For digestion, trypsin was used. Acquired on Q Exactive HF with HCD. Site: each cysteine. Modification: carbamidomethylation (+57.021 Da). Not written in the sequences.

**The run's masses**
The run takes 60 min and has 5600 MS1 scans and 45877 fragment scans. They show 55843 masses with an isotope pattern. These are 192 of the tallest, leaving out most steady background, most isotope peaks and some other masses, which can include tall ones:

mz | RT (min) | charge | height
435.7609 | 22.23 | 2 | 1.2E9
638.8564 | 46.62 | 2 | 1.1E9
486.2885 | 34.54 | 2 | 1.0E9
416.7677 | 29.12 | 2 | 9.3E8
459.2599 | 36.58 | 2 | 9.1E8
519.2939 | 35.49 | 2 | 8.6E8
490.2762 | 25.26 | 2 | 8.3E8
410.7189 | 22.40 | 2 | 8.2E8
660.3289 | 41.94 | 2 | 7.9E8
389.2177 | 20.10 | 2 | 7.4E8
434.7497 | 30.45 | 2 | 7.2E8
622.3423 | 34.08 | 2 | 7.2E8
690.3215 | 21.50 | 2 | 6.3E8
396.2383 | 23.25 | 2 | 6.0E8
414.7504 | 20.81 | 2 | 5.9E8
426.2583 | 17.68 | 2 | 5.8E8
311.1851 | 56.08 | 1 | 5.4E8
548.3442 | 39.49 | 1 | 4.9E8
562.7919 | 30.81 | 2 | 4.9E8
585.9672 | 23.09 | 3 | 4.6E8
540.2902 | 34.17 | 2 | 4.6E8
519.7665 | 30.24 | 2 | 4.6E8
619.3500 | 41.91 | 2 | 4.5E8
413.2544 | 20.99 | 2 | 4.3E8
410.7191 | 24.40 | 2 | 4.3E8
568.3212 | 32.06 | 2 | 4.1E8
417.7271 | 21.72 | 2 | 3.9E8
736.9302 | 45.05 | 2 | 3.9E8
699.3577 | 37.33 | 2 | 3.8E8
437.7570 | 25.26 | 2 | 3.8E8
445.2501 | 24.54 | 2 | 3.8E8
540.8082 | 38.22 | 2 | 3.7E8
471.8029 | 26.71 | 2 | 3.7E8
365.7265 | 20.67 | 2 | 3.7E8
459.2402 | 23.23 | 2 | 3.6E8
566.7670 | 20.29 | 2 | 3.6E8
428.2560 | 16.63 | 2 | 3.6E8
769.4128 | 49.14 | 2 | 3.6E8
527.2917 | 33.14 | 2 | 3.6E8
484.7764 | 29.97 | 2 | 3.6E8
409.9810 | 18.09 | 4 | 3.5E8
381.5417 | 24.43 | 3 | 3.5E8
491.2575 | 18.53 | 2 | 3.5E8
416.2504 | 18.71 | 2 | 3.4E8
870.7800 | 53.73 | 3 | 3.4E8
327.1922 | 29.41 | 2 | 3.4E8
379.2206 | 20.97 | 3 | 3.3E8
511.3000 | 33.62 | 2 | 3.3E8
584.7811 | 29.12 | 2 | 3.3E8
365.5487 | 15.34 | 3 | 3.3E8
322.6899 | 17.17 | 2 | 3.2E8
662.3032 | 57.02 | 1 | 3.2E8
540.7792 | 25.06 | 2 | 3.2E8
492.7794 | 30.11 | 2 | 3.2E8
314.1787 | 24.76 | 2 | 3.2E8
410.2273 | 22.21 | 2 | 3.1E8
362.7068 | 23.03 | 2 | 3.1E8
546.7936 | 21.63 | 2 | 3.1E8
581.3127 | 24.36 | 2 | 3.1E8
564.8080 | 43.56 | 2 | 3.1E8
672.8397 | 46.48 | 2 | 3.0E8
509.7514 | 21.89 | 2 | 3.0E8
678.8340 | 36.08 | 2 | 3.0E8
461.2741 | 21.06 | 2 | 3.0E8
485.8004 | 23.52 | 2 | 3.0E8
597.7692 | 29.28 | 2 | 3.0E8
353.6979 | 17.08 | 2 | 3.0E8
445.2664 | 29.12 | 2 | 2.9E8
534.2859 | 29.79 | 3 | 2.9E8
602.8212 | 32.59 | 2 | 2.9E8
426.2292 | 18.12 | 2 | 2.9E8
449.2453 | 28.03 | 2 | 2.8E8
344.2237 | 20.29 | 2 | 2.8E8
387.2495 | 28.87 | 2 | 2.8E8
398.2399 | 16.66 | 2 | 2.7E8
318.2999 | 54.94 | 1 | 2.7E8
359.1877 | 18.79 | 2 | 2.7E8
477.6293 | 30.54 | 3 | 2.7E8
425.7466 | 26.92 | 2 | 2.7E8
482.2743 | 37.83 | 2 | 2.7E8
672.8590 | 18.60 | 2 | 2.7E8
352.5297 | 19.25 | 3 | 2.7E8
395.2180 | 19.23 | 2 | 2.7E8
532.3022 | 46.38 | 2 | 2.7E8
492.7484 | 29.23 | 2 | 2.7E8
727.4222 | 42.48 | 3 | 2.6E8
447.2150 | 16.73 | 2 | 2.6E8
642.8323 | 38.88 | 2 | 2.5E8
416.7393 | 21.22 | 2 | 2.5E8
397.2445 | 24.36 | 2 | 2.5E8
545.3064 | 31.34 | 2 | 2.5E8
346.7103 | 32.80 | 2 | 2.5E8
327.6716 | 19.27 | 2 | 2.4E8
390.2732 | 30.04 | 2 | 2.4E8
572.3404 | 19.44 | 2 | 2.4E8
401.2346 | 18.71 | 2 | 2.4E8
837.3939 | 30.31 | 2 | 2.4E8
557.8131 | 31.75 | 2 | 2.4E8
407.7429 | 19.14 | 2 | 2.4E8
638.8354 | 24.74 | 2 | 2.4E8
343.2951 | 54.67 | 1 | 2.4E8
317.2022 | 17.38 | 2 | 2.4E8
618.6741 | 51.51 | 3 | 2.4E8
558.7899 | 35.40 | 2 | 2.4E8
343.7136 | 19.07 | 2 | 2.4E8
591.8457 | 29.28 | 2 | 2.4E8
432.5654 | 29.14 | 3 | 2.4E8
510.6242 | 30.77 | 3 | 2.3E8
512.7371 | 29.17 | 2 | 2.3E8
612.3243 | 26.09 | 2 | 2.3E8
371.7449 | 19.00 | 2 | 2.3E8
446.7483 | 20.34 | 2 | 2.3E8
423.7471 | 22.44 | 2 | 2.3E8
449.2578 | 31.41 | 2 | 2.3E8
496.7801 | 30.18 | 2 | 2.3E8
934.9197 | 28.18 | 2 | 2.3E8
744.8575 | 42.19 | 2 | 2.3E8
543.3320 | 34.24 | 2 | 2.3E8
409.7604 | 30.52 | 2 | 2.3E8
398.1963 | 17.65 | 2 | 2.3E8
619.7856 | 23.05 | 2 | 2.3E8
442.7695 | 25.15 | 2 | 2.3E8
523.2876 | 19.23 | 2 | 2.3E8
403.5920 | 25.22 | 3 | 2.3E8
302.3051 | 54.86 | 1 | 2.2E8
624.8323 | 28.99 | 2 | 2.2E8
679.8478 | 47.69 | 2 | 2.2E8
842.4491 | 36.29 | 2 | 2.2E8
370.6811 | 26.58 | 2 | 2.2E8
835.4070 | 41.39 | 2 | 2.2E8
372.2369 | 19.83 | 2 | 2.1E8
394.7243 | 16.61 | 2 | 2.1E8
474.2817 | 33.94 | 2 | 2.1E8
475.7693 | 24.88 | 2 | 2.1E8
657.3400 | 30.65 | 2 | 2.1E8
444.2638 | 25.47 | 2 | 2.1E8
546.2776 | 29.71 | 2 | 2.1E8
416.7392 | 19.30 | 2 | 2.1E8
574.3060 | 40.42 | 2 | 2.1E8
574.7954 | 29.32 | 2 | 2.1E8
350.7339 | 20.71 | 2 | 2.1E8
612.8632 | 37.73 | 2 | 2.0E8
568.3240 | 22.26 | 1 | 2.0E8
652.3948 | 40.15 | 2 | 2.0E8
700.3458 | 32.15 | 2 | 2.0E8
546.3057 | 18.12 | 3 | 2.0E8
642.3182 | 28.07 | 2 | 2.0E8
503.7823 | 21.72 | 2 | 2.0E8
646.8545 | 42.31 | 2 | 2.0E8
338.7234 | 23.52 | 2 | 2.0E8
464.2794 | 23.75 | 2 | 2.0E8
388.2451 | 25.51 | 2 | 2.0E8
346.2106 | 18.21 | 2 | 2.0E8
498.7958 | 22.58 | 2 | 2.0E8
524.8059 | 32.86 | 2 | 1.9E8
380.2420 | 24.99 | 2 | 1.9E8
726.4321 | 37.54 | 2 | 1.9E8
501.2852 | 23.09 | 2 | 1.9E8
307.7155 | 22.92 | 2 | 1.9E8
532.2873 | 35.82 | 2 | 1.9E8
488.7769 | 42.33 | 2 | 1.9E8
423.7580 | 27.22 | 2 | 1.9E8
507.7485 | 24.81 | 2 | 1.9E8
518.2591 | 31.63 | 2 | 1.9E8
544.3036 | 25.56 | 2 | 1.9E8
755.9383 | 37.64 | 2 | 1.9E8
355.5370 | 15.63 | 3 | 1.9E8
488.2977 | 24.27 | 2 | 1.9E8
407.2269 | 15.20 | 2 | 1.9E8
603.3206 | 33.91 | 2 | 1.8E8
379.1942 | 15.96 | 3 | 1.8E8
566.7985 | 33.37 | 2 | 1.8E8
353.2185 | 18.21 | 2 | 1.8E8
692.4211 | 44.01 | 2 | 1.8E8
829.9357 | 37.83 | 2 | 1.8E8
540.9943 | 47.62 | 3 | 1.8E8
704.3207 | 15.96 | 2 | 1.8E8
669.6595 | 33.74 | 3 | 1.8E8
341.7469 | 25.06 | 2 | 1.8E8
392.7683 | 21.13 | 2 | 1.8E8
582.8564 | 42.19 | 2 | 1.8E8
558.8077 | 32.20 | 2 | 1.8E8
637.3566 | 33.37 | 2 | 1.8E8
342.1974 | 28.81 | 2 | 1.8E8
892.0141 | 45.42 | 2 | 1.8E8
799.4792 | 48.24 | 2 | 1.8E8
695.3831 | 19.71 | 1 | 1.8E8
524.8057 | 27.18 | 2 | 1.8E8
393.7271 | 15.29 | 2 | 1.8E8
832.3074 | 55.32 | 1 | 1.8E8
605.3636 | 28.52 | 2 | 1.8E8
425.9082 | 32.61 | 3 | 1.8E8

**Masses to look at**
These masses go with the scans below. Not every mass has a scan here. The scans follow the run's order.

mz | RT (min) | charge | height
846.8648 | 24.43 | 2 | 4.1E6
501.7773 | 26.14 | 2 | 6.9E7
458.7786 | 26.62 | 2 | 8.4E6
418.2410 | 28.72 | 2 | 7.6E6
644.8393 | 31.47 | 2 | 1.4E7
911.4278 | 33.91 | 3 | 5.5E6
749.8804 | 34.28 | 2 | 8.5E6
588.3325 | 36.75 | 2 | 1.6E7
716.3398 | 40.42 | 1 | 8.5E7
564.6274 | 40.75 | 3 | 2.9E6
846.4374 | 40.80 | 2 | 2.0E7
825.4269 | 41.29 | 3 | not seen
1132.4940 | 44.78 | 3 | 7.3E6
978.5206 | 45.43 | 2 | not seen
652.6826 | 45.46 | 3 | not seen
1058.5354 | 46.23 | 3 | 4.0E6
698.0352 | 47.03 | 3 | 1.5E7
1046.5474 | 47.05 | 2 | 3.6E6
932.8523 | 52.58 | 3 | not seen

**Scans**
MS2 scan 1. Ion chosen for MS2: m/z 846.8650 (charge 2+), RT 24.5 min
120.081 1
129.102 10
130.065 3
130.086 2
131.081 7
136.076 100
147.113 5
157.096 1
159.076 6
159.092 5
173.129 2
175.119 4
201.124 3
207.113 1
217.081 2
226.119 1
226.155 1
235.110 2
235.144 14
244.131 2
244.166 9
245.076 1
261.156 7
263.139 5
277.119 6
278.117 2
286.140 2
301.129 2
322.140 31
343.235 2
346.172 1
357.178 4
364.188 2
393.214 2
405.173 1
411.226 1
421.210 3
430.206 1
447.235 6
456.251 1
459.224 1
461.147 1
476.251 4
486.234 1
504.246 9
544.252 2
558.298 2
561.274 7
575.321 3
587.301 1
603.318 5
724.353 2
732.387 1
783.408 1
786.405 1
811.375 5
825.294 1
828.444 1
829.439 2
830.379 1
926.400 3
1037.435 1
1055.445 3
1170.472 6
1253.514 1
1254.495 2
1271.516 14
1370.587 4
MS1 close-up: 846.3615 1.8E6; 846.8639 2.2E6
Fragment annotation:
mz,ion
147.11,y1
261.16,y2
447.24,y3
561.27,y4
811.38,y6
926.40,y7
1055.45,y8
1170.47,y9
1271.52,y10
1370.59,y11
159.08,b2
322.14,b3
421.21,b4
129.10,y1-H2O
130.09,y1-NH3
244.13,y2-NH3
430.21,y3-NH3
544.25,y4-NH3
1037.44,y8-H2O
1253.51,y10-H2O
1254.50,y10-NH3
504.25,b5-H2O
131.08,a2
393.21,a4
173.13,int VT-CO
201.12,int VT
207.11,int AY-CO
217.08,int TD
235.11,int AY
235.14,int YV-CO
245.08,int DE
263.14,int YV
301.13,int NW
364.19,int YVT
136.08,imm(Y)
159.09,imm(W)
Best candidate: SAYVTDEDSYNWNK at M+1 (confidence 99%)

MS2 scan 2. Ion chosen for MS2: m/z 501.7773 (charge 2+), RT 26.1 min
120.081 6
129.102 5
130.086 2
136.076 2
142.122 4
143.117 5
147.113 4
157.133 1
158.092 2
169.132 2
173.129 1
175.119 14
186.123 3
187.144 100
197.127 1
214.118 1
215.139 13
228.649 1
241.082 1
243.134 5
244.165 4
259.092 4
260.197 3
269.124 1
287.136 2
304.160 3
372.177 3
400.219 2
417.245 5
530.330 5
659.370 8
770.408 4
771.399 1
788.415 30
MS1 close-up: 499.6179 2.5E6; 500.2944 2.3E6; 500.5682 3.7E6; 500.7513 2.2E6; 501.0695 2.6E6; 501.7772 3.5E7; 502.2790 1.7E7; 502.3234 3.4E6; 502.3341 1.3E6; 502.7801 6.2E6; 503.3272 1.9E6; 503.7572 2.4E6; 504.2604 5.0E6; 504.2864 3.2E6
Fragment annotation:
mz,ion
175.12,y1
304.16,y2
417.25,y3
530.33,y4
659.37,y5
788.42,y6
215.14,b2
158.09,y1-NH3
287.14,y2-NH3
400.22,y3-NH3
770.41,y6-H2O
197.13,b2-H2O
187.14,a2
241.08,int EE-H2O
243.13,int IE
259.09,int EE
372.18,int IEE
Best candidate: TIEEIIER (confidence 99%)

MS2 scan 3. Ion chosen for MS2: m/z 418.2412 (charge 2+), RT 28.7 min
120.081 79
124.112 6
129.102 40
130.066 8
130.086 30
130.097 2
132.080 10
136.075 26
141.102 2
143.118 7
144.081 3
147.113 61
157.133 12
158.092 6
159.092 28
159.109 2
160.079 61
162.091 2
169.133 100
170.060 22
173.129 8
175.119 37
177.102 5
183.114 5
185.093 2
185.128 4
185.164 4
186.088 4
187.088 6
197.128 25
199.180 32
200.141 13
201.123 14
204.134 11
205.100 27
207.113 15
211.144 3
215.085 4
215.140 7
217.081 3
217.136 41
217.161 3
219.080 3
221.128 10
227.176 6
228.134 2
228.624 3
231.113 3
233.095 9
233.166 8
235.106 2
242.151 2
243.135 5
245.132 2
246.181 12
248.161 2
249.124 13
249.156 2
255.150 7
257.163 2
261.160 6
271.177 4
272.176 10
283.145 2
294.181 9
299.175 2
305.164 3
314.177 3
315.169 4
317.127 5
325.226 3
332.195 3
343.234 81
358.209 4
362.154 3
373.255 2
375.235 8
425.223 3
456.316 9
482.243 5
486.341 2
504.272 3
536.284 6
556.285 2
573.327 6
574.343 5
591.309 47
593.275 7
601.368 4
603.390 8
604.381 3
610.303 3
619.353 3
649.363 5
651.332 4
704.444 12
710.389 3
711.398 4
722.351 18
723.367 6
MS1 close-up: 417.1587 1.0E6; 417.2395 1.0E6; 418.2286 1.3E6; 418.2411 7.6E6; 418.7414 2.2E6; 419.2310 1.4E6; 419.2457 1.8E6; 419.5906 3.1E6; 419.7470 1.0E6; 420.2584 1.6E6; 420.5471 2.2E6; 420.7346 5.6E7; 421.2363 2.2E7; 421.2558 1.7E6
Fragment annotation:
mz,ion
147.11,y1
246.18,y2
343.23,y3
456.32,y4
603.39,y5
233.10,b2
129.10,y1-H2O
130.09,y1-NH3
325.23,y3-H2O
215.09,b2-H2O
362.15,b3-H2O
205.10,a2
120.08,imm(F)
Best candidate: MTFIPVK (confidence 99%)

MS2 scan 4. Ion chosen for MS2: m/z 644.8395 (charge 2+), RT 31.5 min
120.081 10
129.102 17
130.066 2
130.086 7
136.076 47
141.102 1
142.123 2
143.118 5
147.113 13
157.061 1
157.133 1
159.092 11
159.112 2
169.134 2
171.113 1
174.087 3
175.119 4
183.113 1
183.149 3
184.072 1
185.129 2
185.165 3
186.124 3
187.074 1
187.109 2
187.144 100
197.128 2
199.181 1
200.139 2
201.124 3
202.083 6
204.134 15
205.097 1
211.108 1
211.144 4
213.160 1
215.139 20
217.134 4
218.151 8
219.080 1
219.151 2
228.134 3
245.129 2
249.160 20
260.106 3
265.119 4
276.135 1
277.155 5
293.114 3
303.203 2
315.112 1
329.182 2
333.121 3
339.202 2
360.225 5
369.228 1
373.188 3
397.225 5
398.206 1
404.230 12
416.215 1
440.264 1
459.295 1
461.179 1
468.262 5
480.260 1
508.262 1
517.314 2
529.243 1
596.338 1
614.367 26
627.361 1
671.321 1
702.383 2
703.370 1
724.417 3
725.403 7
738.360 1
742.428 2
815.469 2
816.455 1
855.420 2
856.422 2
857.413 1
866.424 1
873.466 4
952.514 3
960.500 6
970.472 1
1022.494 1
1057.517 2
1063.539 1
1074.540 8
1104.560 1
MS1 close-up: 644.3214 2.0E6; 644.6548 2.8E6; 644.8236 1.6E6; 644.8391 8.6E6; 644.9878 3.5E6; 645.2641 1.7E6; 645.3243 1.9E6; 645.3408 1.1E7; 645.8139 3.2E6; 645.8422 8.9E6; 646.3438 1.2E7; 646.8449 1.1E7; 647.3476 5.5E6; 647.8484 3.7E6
Fragment annotation:
mz,ion
147.11,y1
218.15,y2
404.23,y3
517.31,y4
614.37,y5
742.43,y6
873.47,y7
960.50,y8
1074.54,y9
215.14,b2
329.18,b3
416.22,b4
129.10,y1-H2O
130.09,y1-NH3
200.14,y2-H2O
201.12,y2-NH3
725.40,y6-NH3
1057.52,y9-NH3
197.13,b2-H2O
398.21,b4-H2O
529.24,b5-H2O
187.14,a2
174.09,int NS-CO
183.15,int PL-CO
184.07,int NS-H2O
202.08,int NS
211.14,int PL
219.08,int SM
228.13,int LN
260.11,int MQ
315.11,int NSM-H2O
333.12,int NSM
339.20,int QPL
397.23,int PLW
461.18,int NSMQ
468.26,int PLWA
159.09,imm(W)
Best candidate: TLNSMQPLWAK (confidence 99%)

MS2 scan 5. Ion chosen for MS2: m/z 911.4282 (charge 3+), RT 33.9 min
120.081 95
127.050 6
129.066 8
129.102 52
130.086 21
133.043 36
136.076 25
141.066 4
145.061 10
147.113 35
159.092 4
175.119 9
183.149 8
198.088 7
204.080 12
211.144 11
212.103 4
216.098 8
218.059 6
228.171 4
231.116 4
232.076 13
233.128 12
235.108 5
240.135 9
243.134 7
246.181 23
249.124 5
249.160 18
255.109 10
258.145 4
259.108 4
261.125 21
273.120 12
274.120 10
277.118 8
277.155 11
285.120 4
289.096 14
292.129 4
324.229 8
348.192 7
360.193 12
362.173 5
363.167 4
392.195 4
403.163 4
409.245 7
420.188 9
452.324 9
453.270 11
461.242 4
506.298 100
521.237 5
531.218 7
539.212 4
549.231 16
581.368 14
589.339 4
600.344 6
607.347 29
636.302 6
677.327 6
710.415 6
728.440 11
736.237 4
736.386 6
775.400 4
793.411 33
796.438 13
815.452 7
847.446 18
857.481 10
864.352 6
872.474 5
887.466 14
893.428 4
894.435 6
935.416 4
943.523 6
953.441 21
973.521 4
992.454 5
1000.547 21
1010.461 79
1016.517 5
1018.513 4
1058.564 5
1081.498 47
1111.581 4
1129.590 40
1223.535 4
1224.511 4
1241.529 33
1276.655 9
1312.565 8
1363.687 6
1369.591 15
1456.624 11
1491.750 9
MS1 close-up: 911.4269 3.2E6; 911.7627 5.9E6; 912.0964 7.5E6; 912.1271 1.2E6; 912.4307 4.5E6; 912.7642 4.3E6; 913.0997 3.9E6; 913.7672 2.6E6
Fragment annotation:
mz,ion
147.11,y1
246.18,y2
409.25,y3
506.30,y4
607.35,y5
736.39,y6
793.41,y7
953.44,y8
1010.46,y9
1081.50,y10
1241.53,y11
1312.57,y12
1369.59,y13
1456.62,y14
145.06,b2
273.12,b3
420.19,b4
549.23,b5
677.33,b6
887.47,b8
1000.55,b9
1129.59,b10
1276.66,b11
1363.69,b12
1491.75,b14
129.10,y1-H2O
130.09,y1-NH3
228.17,y2-H2O
589.34,y5-H2O
775.40,y7-H2O
992.45,y9-H2O
1224.51,y11-NH3
127.05,b2-H2O
255.11,b3-H2O
403.16,b4-NH3
531.22,b5-H2O
1111.58,b10-H2O
392.20,a4
521.24,a5
129.07,int GA
183.15,int PL-CO
198.09,int SQ-H2O
204.08,int AC-CO
211.14,int PL
216.10,int SQ
218.06,int GC
232.08,int AC
233.13,int PY-CO
235.11,int FS
240.14,int EK-H2O
243.13,int LE
249.12,int FE-CO
258.15,int EK
259.11,int FE-H2O
261.13,int PY
274.12,int FSG-H2O
277.12,int FE
289.10,int GAC
292.13,int FSG
324.23,int PLL
360.19,int PYV
362.17,int TPY
363.17,int SQF
452.32,int KPLL
453.27,int PLLE
461.24,int TPYV
600.34,int PLLEF
120.08,imm(F)
133.04,imm(C(cam))
136.08,imm(Y)
Best candidate: GSQFEKPLLEFSGACAGCGETPYVK (confidence 99%)

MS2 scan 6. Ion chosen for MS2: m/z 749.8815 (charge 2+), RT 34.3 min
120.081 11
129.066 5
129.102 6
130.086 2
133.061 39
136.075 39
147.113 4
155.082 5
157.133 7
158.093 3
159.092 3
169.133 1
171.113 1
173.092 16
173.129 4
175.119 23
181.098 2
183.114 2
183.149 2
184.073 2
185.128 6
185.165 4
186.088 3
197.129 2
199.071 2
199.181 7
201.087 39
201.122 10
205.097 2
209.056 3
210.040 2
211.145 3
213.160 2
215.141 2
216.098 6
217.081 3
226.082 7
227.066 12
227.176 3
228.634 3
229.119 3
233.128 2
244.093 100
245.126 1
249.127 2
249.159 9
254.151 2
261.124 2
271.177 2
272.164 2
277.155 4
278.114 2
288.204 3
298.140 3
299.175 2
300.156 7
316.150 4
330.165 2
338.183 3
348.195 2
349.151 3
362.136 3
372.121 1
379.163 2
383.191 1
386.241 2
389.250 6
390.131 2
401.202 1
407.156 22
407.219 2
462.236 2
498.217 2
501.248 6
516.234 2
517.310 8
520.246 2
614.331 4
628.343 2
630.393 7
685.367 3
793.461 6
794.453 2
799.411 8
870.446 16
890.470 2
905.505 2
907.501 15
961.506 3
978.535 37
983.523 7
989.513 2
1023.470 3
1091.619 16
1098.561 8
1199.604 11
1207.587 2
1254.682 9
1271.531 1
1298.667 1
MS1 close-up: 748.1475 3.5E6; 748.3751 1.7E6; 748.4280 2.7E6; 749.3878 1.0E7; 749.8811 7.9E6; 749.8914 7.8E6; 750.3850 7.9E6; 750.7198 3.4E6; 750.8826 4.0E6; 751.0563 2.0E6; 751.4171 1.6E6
Fragment annotation:
mz,ion
175.12,y1
338.18,y2
501.25,y3
614.33,y4
685.37,y5
799.41,y6
870.45,y7
983.52,y8
1098.56,y9
1199.60,y10
1298.67,y11
201.09,b2
300.16,b3
401.20,b4
516.23,b5
158.09,y1-NH3
383.19,b4-H2O
498.22,b5-H2O
173.09,a2
272.16,a3
298.14,int VTD-H2O
316.15,int VTD
330.17,int EVT
462.24,int NAIY
136.08,imm(Y)
Best candidate: AEVTDIANAIYYR (confidence 99%)

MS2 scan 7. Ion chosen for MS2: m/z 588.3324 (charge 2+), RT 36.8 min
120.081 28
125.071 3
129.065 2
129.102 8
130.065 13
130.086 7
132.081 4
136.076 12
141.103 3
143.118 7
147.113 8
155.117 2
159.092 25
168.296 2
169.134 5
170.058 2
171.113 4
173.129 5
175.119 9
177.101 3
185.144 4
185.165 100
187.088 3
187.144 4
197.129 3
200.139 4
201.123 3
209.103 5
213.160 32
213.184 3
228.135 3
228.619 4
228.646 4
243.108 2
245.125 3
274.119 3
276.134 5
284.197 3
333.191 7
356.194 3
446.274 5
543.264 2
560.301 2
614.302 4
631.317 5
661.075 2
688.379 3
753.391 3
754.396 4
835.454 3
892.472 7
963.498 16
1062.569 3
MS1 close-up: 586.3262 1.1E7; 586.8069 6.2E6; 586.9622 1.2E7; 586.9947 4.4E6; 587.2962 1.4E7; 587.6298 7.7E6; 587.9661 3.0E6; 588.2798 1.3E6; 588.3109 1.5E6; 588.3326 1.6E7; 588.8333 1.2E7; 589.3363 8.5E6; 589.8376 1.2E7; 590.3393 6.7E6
Fragment annotation:
mz,ion
147.11,y1
333.19,y2
446.27,y3
688.38,y5
835.45,y6
892.47,y7
963.50,y8
1062.57,y9
213.16,b2
284.20,b3
129.10,y1-H2O
130.09,y1-NH3
185.17,a2
129.07,int AG
143.12,int VA-CO
171.11,int VA
200.14,int NL-CO
228.14,int NL
243.11,int QN
276.13,int FQ
356.19,int QNL
120.08,imm(F)
159.09,imm(W)
Best candidate: IVAGFQNLWK (confidence 99%)

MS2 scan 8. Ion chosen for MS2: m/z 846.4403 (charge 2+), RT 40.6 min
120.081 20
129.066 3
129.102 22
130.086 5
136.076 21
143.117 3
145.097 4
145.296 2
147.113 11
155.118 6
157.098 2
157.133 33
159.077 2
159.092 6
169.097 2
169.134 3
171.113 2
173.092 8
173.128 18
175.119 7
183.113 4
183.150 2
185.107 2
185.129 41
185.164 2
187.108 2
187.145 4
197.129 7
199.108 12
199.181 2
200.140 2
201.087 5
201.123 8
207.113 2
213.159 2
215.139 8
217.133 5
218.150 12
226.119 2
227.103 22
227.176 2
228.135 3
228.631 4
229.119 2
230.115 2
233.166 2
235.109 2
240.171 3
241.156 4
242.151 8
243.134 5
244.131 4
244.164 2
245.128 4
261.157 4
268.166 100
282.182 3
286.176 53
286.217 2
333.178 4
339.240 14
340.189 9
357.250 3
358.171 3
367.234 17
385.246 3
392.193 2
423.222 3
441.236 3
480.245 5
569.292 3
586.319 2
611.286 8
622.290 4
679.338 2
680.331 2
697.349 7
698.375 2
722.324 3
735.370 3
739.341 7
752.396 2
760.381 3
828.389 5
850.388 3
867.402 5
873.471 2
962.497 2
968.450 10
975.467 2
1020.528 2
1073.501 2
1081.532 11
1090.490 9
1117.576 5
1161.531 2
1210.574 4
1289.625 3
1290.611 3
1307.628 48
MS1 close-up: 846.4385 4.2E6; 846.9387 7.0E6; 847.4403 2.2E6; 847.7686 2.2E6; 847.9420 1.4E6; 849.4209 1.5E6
Fragment annotation:
mz,ion
147.11,y1
218.15,y2
333.18,y3
480.25,y4
611.29,y5
739.34,y6
867.40,y7
968.45,y8
1081.53,y9
1210.57,y10
1307.63,y11
185.13,b2
286.18,b3
385.25,b4
129.10,y1-H2O
130.09,y1-NH3
200.14,y2-H2O
201.12,y2-NH3
722.32,y6-NH3
1289.63,y11-H2O
1290.61,y11-NH3
268.17,b3-H2O
367.23,b4-H2O
157.13,a2
357.25,a4
169.13,int VP-CO
187.15,int LT-CO
197.13,int VP
199.11,int PE-CO
215.14,int LT
227.10,int PE
230.12,int TQ
243.13,int EL
340.19,int PEL
358.17,int TQQ
441.24,int PELT
569.29,int PELTQ
697.35,int PELTQQ
120.08,imm(F)
Best candidate: ALTVPELTQQMFDAK (confidence 99%)
Apparently also in the isolation window: TAAEEVQNIITEMGGK, 2+, precursor 845.92. Ions: b2 173.09, b3 244.13, y3 261.16, y4 392.19, y6 622.29, y7 735.37, y9 962.50

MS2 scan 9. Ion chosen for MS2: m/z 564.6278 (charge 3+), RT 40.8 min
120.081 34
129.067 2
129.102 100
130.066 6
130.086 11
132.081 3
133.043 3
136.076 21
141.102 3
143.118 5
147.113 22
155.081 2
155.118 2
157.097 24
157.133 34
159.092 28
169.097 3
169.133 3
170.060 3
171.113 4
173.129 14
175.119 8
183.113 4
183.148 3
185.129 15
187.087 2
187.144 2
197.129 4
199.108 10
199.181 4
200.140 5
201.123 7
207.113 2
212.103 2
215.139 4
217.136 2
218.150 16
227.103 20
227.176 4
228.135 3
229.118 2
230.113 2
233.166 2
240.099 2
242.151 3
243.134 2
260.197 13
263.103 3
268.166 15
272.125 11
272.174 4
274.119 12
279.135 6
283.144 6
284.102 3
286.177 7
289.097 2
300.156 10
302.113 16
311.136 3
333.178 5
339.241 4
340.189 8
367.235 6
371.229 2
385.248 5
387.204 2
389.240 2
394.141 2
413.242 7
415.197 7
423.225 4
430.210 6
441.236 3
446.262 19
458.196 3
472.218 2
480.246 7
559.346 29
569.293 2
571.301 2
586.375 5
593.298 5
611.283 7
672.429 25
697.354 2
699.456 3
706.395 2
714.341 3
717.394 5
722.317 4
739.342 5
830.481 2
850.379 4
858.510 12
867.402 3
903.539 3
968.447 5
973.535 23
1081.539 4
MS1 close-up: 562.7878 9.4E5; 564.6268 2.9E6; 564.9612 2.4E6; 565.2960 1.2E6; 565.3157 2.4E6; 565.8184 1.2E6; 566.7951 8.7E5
The same neutral mass as scan 8, at another charge and at about the same time. Recurring here: scan 8's y2, y3, y4, y5, y6, y7, y8 and y9.
Fragment annotation:
mz,ion
147.11,y1
218.15,y2
333.18,y3
480.25,y4
611.28,y5
739.34,y6
867.40,y7
968.45,y8
1081.54,y9
185.13,b2
286.18,b3
385.25,b4
129.10,y1-H2O
130.09,y1-NH3
200.14,y2-H2O
201.12,y2-NH3
722.32,y6-NH3
850.38,y7-NH3
268.17,b3-H2O
367.24,b4-H2O
157.13,a2
340.19,int PEL
394.14,int MFD
441.24,int PELT
569.29,int PELTQ
697.35,int PELTQQ
120.08,imm(F)
Best candidate: ALTVPELTQQMFDAK (confidence 99%)
Apparently also in the isolation window: GVDWILGEIK, 2+, precursor 565.32. Ions: b2 157.10, y2 260.20, b3 272.13, y3 389.24, y4 446.26, y5 559.35, y6 672.43, y7 858.51, y8 973.54

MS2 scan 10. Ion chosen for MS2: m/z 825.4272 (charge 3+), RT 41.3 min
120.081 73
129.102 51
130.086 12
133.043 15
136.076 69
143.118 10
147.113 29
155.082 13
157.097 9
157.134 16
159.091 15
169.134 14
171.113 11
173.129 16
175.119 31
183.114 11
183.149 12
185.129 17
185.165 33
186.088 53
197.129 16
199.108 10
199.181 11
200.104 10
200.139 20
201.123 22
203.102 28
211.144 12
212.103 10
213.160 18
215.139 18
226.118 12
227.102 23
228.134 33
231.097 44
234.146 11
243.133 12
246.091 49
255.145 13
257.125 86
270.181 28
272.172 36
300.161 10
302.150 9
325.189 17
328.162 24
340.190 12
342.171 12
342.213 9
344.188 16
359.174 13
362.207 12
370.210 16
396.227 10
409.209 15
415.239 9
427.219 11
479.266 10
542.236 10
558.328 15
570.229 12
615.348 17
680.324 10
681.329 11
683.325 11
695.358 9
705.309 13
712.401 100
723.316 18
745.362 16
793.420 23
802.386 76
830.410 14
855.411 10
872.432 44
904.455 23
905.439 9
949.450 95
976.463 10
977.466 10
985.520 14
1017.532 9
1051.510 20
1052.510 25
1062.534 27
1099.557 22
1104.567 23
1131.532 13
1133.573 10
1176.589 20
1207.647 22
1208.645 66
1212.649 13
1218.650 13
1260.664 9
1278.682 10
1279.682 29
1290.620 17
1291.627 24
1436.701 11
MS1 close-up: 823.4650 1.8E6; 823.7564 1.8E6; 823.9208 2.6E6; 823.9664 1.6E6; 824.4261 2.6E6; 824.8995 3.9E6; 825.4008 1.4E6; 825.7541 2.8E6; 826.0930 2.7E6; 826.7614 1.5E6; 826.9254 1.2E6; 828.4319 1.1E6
Fragment annotation:
mz,ion
147.11,y1
234.15,y2
362.21,y3
558.33,y5
615.35,y6
712.40,y7
872.43,y8
985.52,y9
1099.56,y10
1212.65,y11
231.10,b2
344.19,b3
723.32,b6
129.10,y1-H2O
130.09,y1-NH3
855.41,y8-NH3
427.22,b4-H2O
542.24,b5-H2O
705.31,b6-H2O
1131.53,b10-H2O
203.10,a2
325.19,int PVQ
340.19,int PEI
479.27,int PGPVQ
133.04,imm(C(cam))
136.08,imm(Y)
Best candidate: TELTDYPEISIINICPGPVQSK (confidence 90%)

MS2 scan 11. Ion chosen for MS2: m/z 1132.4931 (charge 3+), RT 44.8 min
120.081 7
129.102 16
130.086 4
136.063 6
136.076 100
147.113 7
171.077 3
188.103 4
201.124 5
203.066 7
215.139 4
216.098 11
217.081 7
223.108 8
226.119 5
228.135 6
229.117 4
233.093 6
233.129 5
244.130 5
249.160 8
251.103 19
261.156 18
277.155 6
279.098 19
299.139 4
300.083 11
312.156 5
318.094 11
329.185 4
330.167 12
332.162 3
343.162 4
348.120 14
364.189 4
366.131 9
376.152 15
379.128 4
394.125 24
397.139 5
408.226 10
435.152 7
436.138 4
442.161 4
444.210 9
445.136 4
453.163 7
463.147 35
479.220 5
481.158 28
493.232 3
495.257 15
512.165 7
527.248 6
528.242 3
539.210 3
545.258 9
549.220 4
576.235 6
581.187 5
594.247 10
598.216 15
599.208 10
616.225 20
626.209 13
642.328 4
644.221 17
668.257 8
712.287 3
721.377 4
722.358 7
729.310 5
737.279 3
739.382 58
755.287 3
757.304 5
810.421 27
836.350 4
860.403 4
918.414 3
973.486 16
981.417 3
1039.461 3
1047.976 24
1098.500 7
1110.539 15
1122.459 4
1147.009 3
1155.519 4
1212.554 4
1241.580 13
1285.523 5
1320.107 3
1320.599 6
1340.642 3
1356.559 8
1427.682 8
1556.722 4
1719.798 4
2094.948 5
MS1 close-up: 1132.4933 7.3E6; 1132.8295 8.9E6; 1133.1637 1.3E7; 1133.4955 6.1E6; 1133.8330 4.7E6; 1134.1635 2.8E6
Fragment annotation:
mz,ion
147.11,y1
261.16,y2
408.23,y3
495.26,y4
642.33,y5
739.38,y6
810.42,y7
973.49,y8
1110.54,y9
1241.58,y10
1340.64,y11
1427.68,y12
1556.72,y13
1719.80,y14
860.40,y14++
2094.95,y17
1047.98,y17++
1098.50,y18++
1155.52,y19++
1320.11,y22++
279.10,b2
394.13,b3
481.16,b4
644.22,b5
757.30,b6
129.10,y1-H2O
130.09,y1-NH3
244.13,y2-NH3
721.38,y6-H2O
722.36,y6-NH3
1039.46,y17-NH3++
1147.01,y19-NH3++
463.15,b4-H2O
626.21,b5-H2O
251.10,a2
366.13,a3
453.16,a4
616.23,a5
729.31,a6
188.10,int NT-CO
201.12,int DL-CO
203.07,int DS
215.14,int IT
216.10,int NT
217.08,int TD
228.14,int LN
229.12,int DL
249.16,int YI-CO
277.16,int YI
300.08,int DDS-H2O
312.16,int ITD-H2O
318.09,int DDS
329.19,int LNT
330.17,int ITD
332.16,int YAP
343.16,int DLN
364.19,int SYI
376.15,int PYD
442.16,int YDY
444.21,int TDLN
493.23,int YITD
668.26,int PYDYE
755.29,int PYDYES
120.08,imm(F)
136.08,imm(Y)
1320.60,y22++ isotope
Best candidate: YDDSYITDLNTPYDYESVMHYAPFSFNK (confidence 99%)

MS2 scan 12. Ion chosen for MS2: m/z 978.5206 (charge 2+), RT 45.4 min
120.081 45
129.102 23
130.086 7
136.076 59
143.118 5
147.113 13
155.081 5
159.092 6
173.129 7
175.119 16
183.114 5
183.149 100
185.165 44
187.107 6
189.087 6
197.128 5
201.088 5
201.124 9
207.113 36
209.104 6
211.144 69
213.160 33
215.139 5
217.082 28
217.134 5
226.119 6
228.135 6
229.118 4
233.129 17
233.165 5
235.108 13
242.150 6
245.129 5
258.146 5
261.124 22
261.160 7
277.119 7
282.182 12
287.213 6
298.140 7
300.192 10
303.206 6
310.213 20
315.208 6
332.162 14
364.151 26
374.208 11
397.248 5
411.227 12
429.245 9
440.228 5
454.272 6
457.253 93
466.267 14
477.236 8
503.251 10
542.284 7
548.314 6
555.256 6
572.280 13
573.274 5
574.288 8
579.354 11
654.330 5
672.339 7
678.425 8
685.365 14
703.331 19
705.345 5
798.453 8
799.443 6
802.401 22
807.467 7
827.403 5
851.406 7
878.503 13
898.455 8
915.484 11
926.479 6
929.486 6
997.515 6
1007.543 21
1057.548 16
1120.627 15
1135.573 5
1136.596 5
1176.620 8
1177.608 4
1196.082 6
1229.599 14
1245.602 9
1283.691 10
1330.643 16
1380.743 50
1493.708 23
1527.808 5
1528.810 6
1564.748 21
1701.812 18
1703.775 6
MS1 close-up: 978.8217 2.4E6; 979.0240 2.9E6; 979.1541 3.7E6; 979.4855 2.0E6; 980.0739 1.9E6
Fragment annotation:
mz,ion
147.11,y1
303.21,y3
466.27,y4
579.35,y5
678.43,y6
807.47,y7
878.50,y8
1007.54,y9
1120.63,y10
1283.69,y11
1380.74,y12
1527.81,y13
213.16,b2
300.19,b3
129.10,y1-H2O
130.09,y1-NH3
282.18,b3-H2O
411.23,b4-H2O
185.17,a2
364.15,int SEF
374.21,int PYI
477.24,int YIEA
503.25,int PYIE
574.29,int PYIEA
703.33,int PYIEAE
120.08,imm(F)
136.08,imm(Y)
1528.81,y13 isotope
Best candidate: LVSEFPYIEAEVIYGVK (confidence 99%)

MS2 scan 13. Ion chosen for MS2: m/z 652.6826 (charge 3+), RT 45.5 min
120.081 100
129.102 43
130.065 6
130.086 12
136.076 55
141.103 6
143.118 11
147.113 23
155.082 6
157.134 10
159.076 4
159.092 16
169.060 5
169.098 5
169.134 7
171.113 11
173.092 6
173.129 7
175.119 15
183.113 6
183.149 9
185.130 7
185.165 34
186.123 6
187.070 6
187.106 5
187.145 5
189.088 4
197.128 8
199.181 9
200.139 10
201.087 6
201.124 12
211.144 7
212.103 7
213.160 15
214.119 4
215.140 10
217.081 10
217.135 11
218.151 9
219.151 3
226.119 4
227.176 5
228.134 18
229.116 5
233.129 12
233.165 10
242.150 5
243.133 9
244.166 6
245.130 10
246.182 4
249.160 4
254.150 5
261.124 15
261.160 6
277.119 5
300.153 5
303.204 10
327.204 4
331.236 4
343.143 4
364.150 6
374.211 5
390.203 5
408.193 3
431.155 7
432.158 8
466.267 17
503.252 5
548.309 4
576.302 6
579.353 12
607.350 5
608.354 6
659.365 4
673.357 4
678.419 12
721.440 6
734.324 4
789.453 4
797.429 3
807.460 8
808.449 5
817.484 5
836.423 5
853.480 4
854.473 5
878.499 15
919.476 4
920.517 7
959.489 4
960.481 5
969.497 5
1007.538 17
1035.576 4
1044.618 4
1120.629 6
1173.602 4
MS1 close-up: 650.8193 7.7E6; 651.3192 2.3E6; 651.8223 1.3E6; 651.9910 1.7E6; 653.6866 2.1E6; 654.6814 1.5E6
Same neutral mass as scan 12, in a different charge state and at about the same time. The peaks in common include that scan's y3, y4, y5, y6, y7, y8, y9 and y10.
Fragment annotation:
mz,ion
147.11,y1
246.18,y2
303.20,y3
466.27,y4
579.35,y5
678.42,y6
807.46,y7
878.50,y8
1007.54,y9
1120.63,y10
213.16,b2
576.30,b5
673.36,b6
836.42,b7
129.10,y1-H2O
130.09,y1-NH3
789.45,y7-H2O
185.17,a2
548.31,a5
300.15,int AEV
364.15,int SEF
374.21,int PYI
408.19,int FPY
503.25,int PYIE
120.08,imm(F)
136.08,imm(Y)
Best candidate: LVSEFPYIEAEVIYGVK (confidence 99%)

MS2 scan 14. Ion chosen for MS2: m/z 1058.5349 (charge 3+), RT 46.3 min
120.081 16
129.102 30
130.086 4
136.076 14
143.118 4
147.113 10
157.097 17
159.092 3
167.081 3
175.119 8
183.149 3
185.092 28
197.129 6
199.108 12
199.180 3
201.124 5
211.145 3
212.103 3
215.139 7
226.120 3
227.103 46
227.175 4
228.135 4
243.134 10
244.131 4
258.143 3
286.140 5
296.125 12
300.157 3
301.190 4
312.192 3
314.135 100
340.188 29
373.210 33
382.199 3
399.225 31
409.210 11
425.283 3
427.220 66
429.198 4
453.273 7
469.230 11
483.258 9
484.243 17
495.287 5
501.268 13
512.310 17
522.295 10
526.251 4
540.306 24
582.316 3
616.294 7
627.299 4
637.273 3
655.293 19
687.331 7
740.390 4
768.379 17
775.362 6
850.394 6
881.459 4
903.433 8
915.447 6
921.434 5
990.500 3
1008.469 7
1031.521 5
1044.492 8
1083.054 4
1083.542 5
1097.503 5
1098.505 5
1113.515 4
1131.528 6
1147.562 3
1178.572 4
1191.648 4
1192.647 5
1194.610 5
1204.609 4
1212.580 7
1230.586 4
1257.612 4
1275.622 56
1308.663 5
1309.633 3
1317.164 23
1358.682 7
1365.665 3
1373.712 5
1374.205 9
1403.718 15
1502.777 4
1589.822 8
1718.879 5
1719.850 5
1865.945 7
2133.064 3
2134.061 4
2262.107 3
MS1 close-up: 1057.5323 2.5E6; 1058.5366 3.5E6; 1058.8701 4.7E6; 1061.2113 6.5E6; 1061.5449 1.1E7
Fragment annotation:
mz,ion
147.11,y1
373.21,y3
501.27,y4
616.29,y5
687.33,y6
850.39,y7
921.43,y8
1008.47,y9
1178.57,y11
1275.62,y12
1403.72,y13
1502.78,y14
1589.82,y15
1718.88,y16
1865.95,y17
1147.56,y21++
1317.16,y24++
1373.71,y25++
185.09,b2
314.14,b3
427.22,b4
540.31,b5
129.10,y1-H2O
130.09,y1-NH3
258.14,y2-H2O
483.26,y4-H2O
484.24,y4-NH3
903.43,y8-H2O
1257.61,y12-H2O
167.08,b2-H2O
296.13,b3-H2O
409.21,b4-H2O
522.30,b5-H2O
157.10,a2
286.14,a3
399.23,a4
512.31,a5
183.15,int LP-CO
199.11,int PE-CO
199.18,int IL-CO
201.12,int LS
211.15,int LP
215.14,int EI-CO
226.12,int QP
227.10,int PE
227.18,int IL
243.13,int EI
300.16,int LEG
340.19,int PEI
429.20,int ELEG
453.27,int PEIL
469.23,int PELE
526.25,int PELEG
655.29,int PELEGE
120.08,imm(F)
136.08,imm(Y)
1374.21,y25++ isotope
Best candidate: SPEILPELEGEIFESVKPGLSAYADQPEK at M+1 (confidence 99%)

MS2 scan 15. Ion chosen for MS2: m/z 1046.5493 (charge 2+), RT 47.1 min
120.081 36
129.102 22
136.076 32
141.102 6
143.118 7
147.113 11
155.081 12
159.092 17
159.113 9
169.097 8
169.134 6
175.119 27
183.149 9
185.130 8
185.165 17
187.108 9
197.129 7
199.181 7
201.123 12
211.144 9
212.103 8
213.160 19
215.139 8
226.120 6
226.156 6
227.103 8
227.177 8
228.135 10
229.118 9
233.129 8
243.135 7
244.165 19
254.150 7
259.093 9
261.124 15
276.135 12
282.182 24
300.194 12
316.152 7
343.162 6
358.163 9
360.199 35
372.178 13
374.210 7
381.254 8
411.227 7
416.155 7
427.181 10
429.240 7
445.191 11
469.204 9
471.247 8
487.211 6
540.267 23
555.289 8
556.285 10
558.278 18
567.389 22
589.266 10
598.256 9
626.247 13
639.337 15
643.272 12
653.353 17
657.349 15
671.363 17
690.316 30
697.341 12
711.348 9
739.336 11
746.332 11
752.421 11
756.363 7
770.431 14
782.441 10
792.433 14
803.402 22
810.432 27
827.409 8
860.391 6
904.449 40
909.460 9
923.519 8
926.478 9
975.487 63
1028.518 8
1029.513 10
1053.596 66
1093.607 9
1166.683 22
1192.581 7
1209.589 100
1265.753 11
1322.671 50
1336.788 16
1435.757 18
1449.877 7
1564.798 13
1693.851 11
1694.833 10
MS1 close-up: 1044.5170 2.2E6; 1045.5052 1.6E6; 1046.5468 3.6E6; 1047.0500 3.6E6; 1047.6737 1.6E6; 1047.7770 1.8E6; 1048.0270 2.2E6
Fragment annotation:
mz,ion
175.12,y1
360.20,y3
589.27,y5
690.32,y6
803.40,y7
904.45,y8
975.49,y9
1209.59,y11
1322.67,y12
1435.76,y13
1564.80,y14
1693.85,y15
213.16,b2
300.19,b3
657.35,b6
770.43,b7
1028.52,y10-H2O
282.18,b3-H2O
381.25,b4-H2O
639.34,b6-H2O
752.42,b7-H2O
185.17,a2
159.11,int SV-CO
169.10,int SV-H2O
187.11,int SV
197.13,int TL-H2O
199.18,int LL-CO
201.12,int LS
215.14,int TL
227.18,int LL
229.12,int VE
243.14,int EL
259.09,int EE
316.15,int SVE
358.16,int VEE
372.18,int EEL
445.19,int SVEE
471.25,int VEEL
136.08,imm(Y)
1029.51,y10-H2O isotope
Best candidate: VLSVEELLYAATLTNDNAR (confidence 99%)

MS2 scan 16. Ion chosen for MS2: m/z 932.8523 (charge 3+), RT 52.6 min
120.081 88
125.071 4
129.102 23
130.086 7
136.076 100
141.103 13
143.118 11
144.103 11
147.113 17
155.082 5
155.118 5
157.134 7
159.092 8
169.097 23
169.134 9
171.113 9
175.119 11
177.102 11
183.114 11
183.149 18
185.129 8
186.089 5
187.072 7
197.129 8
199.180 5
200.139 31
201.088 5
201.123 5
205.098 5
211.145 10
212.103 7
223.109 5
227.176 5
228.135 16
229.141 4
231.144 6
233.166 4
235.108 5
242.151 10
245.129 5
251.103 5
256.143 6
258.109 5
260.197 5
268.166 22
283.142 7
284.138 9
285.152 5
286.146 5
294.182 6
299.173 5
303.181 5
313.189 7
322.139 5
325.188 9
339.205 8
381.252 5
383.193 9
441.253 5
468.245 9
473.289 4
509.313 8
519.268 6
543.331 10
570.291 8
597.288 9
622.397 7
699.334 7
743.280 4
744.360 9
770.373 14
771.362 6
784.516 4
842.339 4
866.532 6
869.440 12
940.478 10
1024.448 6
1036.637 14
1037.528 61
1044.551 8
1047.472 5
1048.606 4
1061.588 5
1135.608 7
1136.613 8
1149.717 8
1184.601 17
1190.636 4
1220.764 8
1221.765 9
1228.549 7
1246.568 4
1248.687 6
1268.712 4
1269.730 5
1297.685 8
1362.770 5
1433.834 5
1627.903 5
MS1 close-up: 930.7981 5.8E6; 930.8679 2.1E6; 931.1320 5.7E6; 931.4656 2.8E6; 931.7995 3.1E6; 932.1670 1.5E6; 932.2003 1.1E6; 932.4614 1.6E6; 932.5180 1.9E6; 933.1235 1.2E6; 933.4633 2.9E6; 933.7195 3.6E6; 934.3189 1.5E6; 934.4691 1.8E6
Fragment annotation: none made
Best candidate: no confident match

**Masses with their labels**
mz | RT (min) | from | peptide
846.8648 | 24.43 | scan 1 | SAYVTDEDSYNWNK at M+1
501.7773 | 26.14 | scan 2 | TIEEIIER
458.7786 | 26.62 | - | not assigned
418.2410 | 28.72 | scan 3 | MTFIPVK
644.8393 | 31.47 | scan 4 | TLNSMQPLWAK
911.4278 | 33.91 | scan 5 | GSQFEKPLLEFSGACAGCGETPYVK
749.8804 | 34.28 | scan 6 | AEVTDIANAIYYR
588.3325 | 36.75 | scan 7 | IVAGFQNLWK
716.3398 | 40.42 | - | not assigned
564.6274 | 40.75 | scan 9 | ALTVPELTQQMFDAK
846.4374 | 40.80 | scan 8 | ALTVPELTQQMFDAK
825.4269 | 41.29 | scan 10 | TELTDYPEISIINICPGPVQSK
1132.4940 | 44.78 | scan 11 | YDDSYITDLNTPYDYESVMHYAPFSFNK
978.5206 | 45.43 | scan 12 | LVSEFPYIEAEVIYGVK
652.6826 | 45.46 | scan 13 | LVSEFPYIEAEVIYGVK
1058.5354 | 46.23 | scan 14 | SPEILPELEGEIFESVKPGLSAYADQPEK at M+1
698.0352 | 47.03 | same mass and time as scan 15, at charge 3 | VLSVEELLYAATLTNDNAR
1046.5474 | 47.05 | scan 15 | VLSVEELLYAATLTNDNAR
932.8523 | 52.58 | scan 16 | not assigned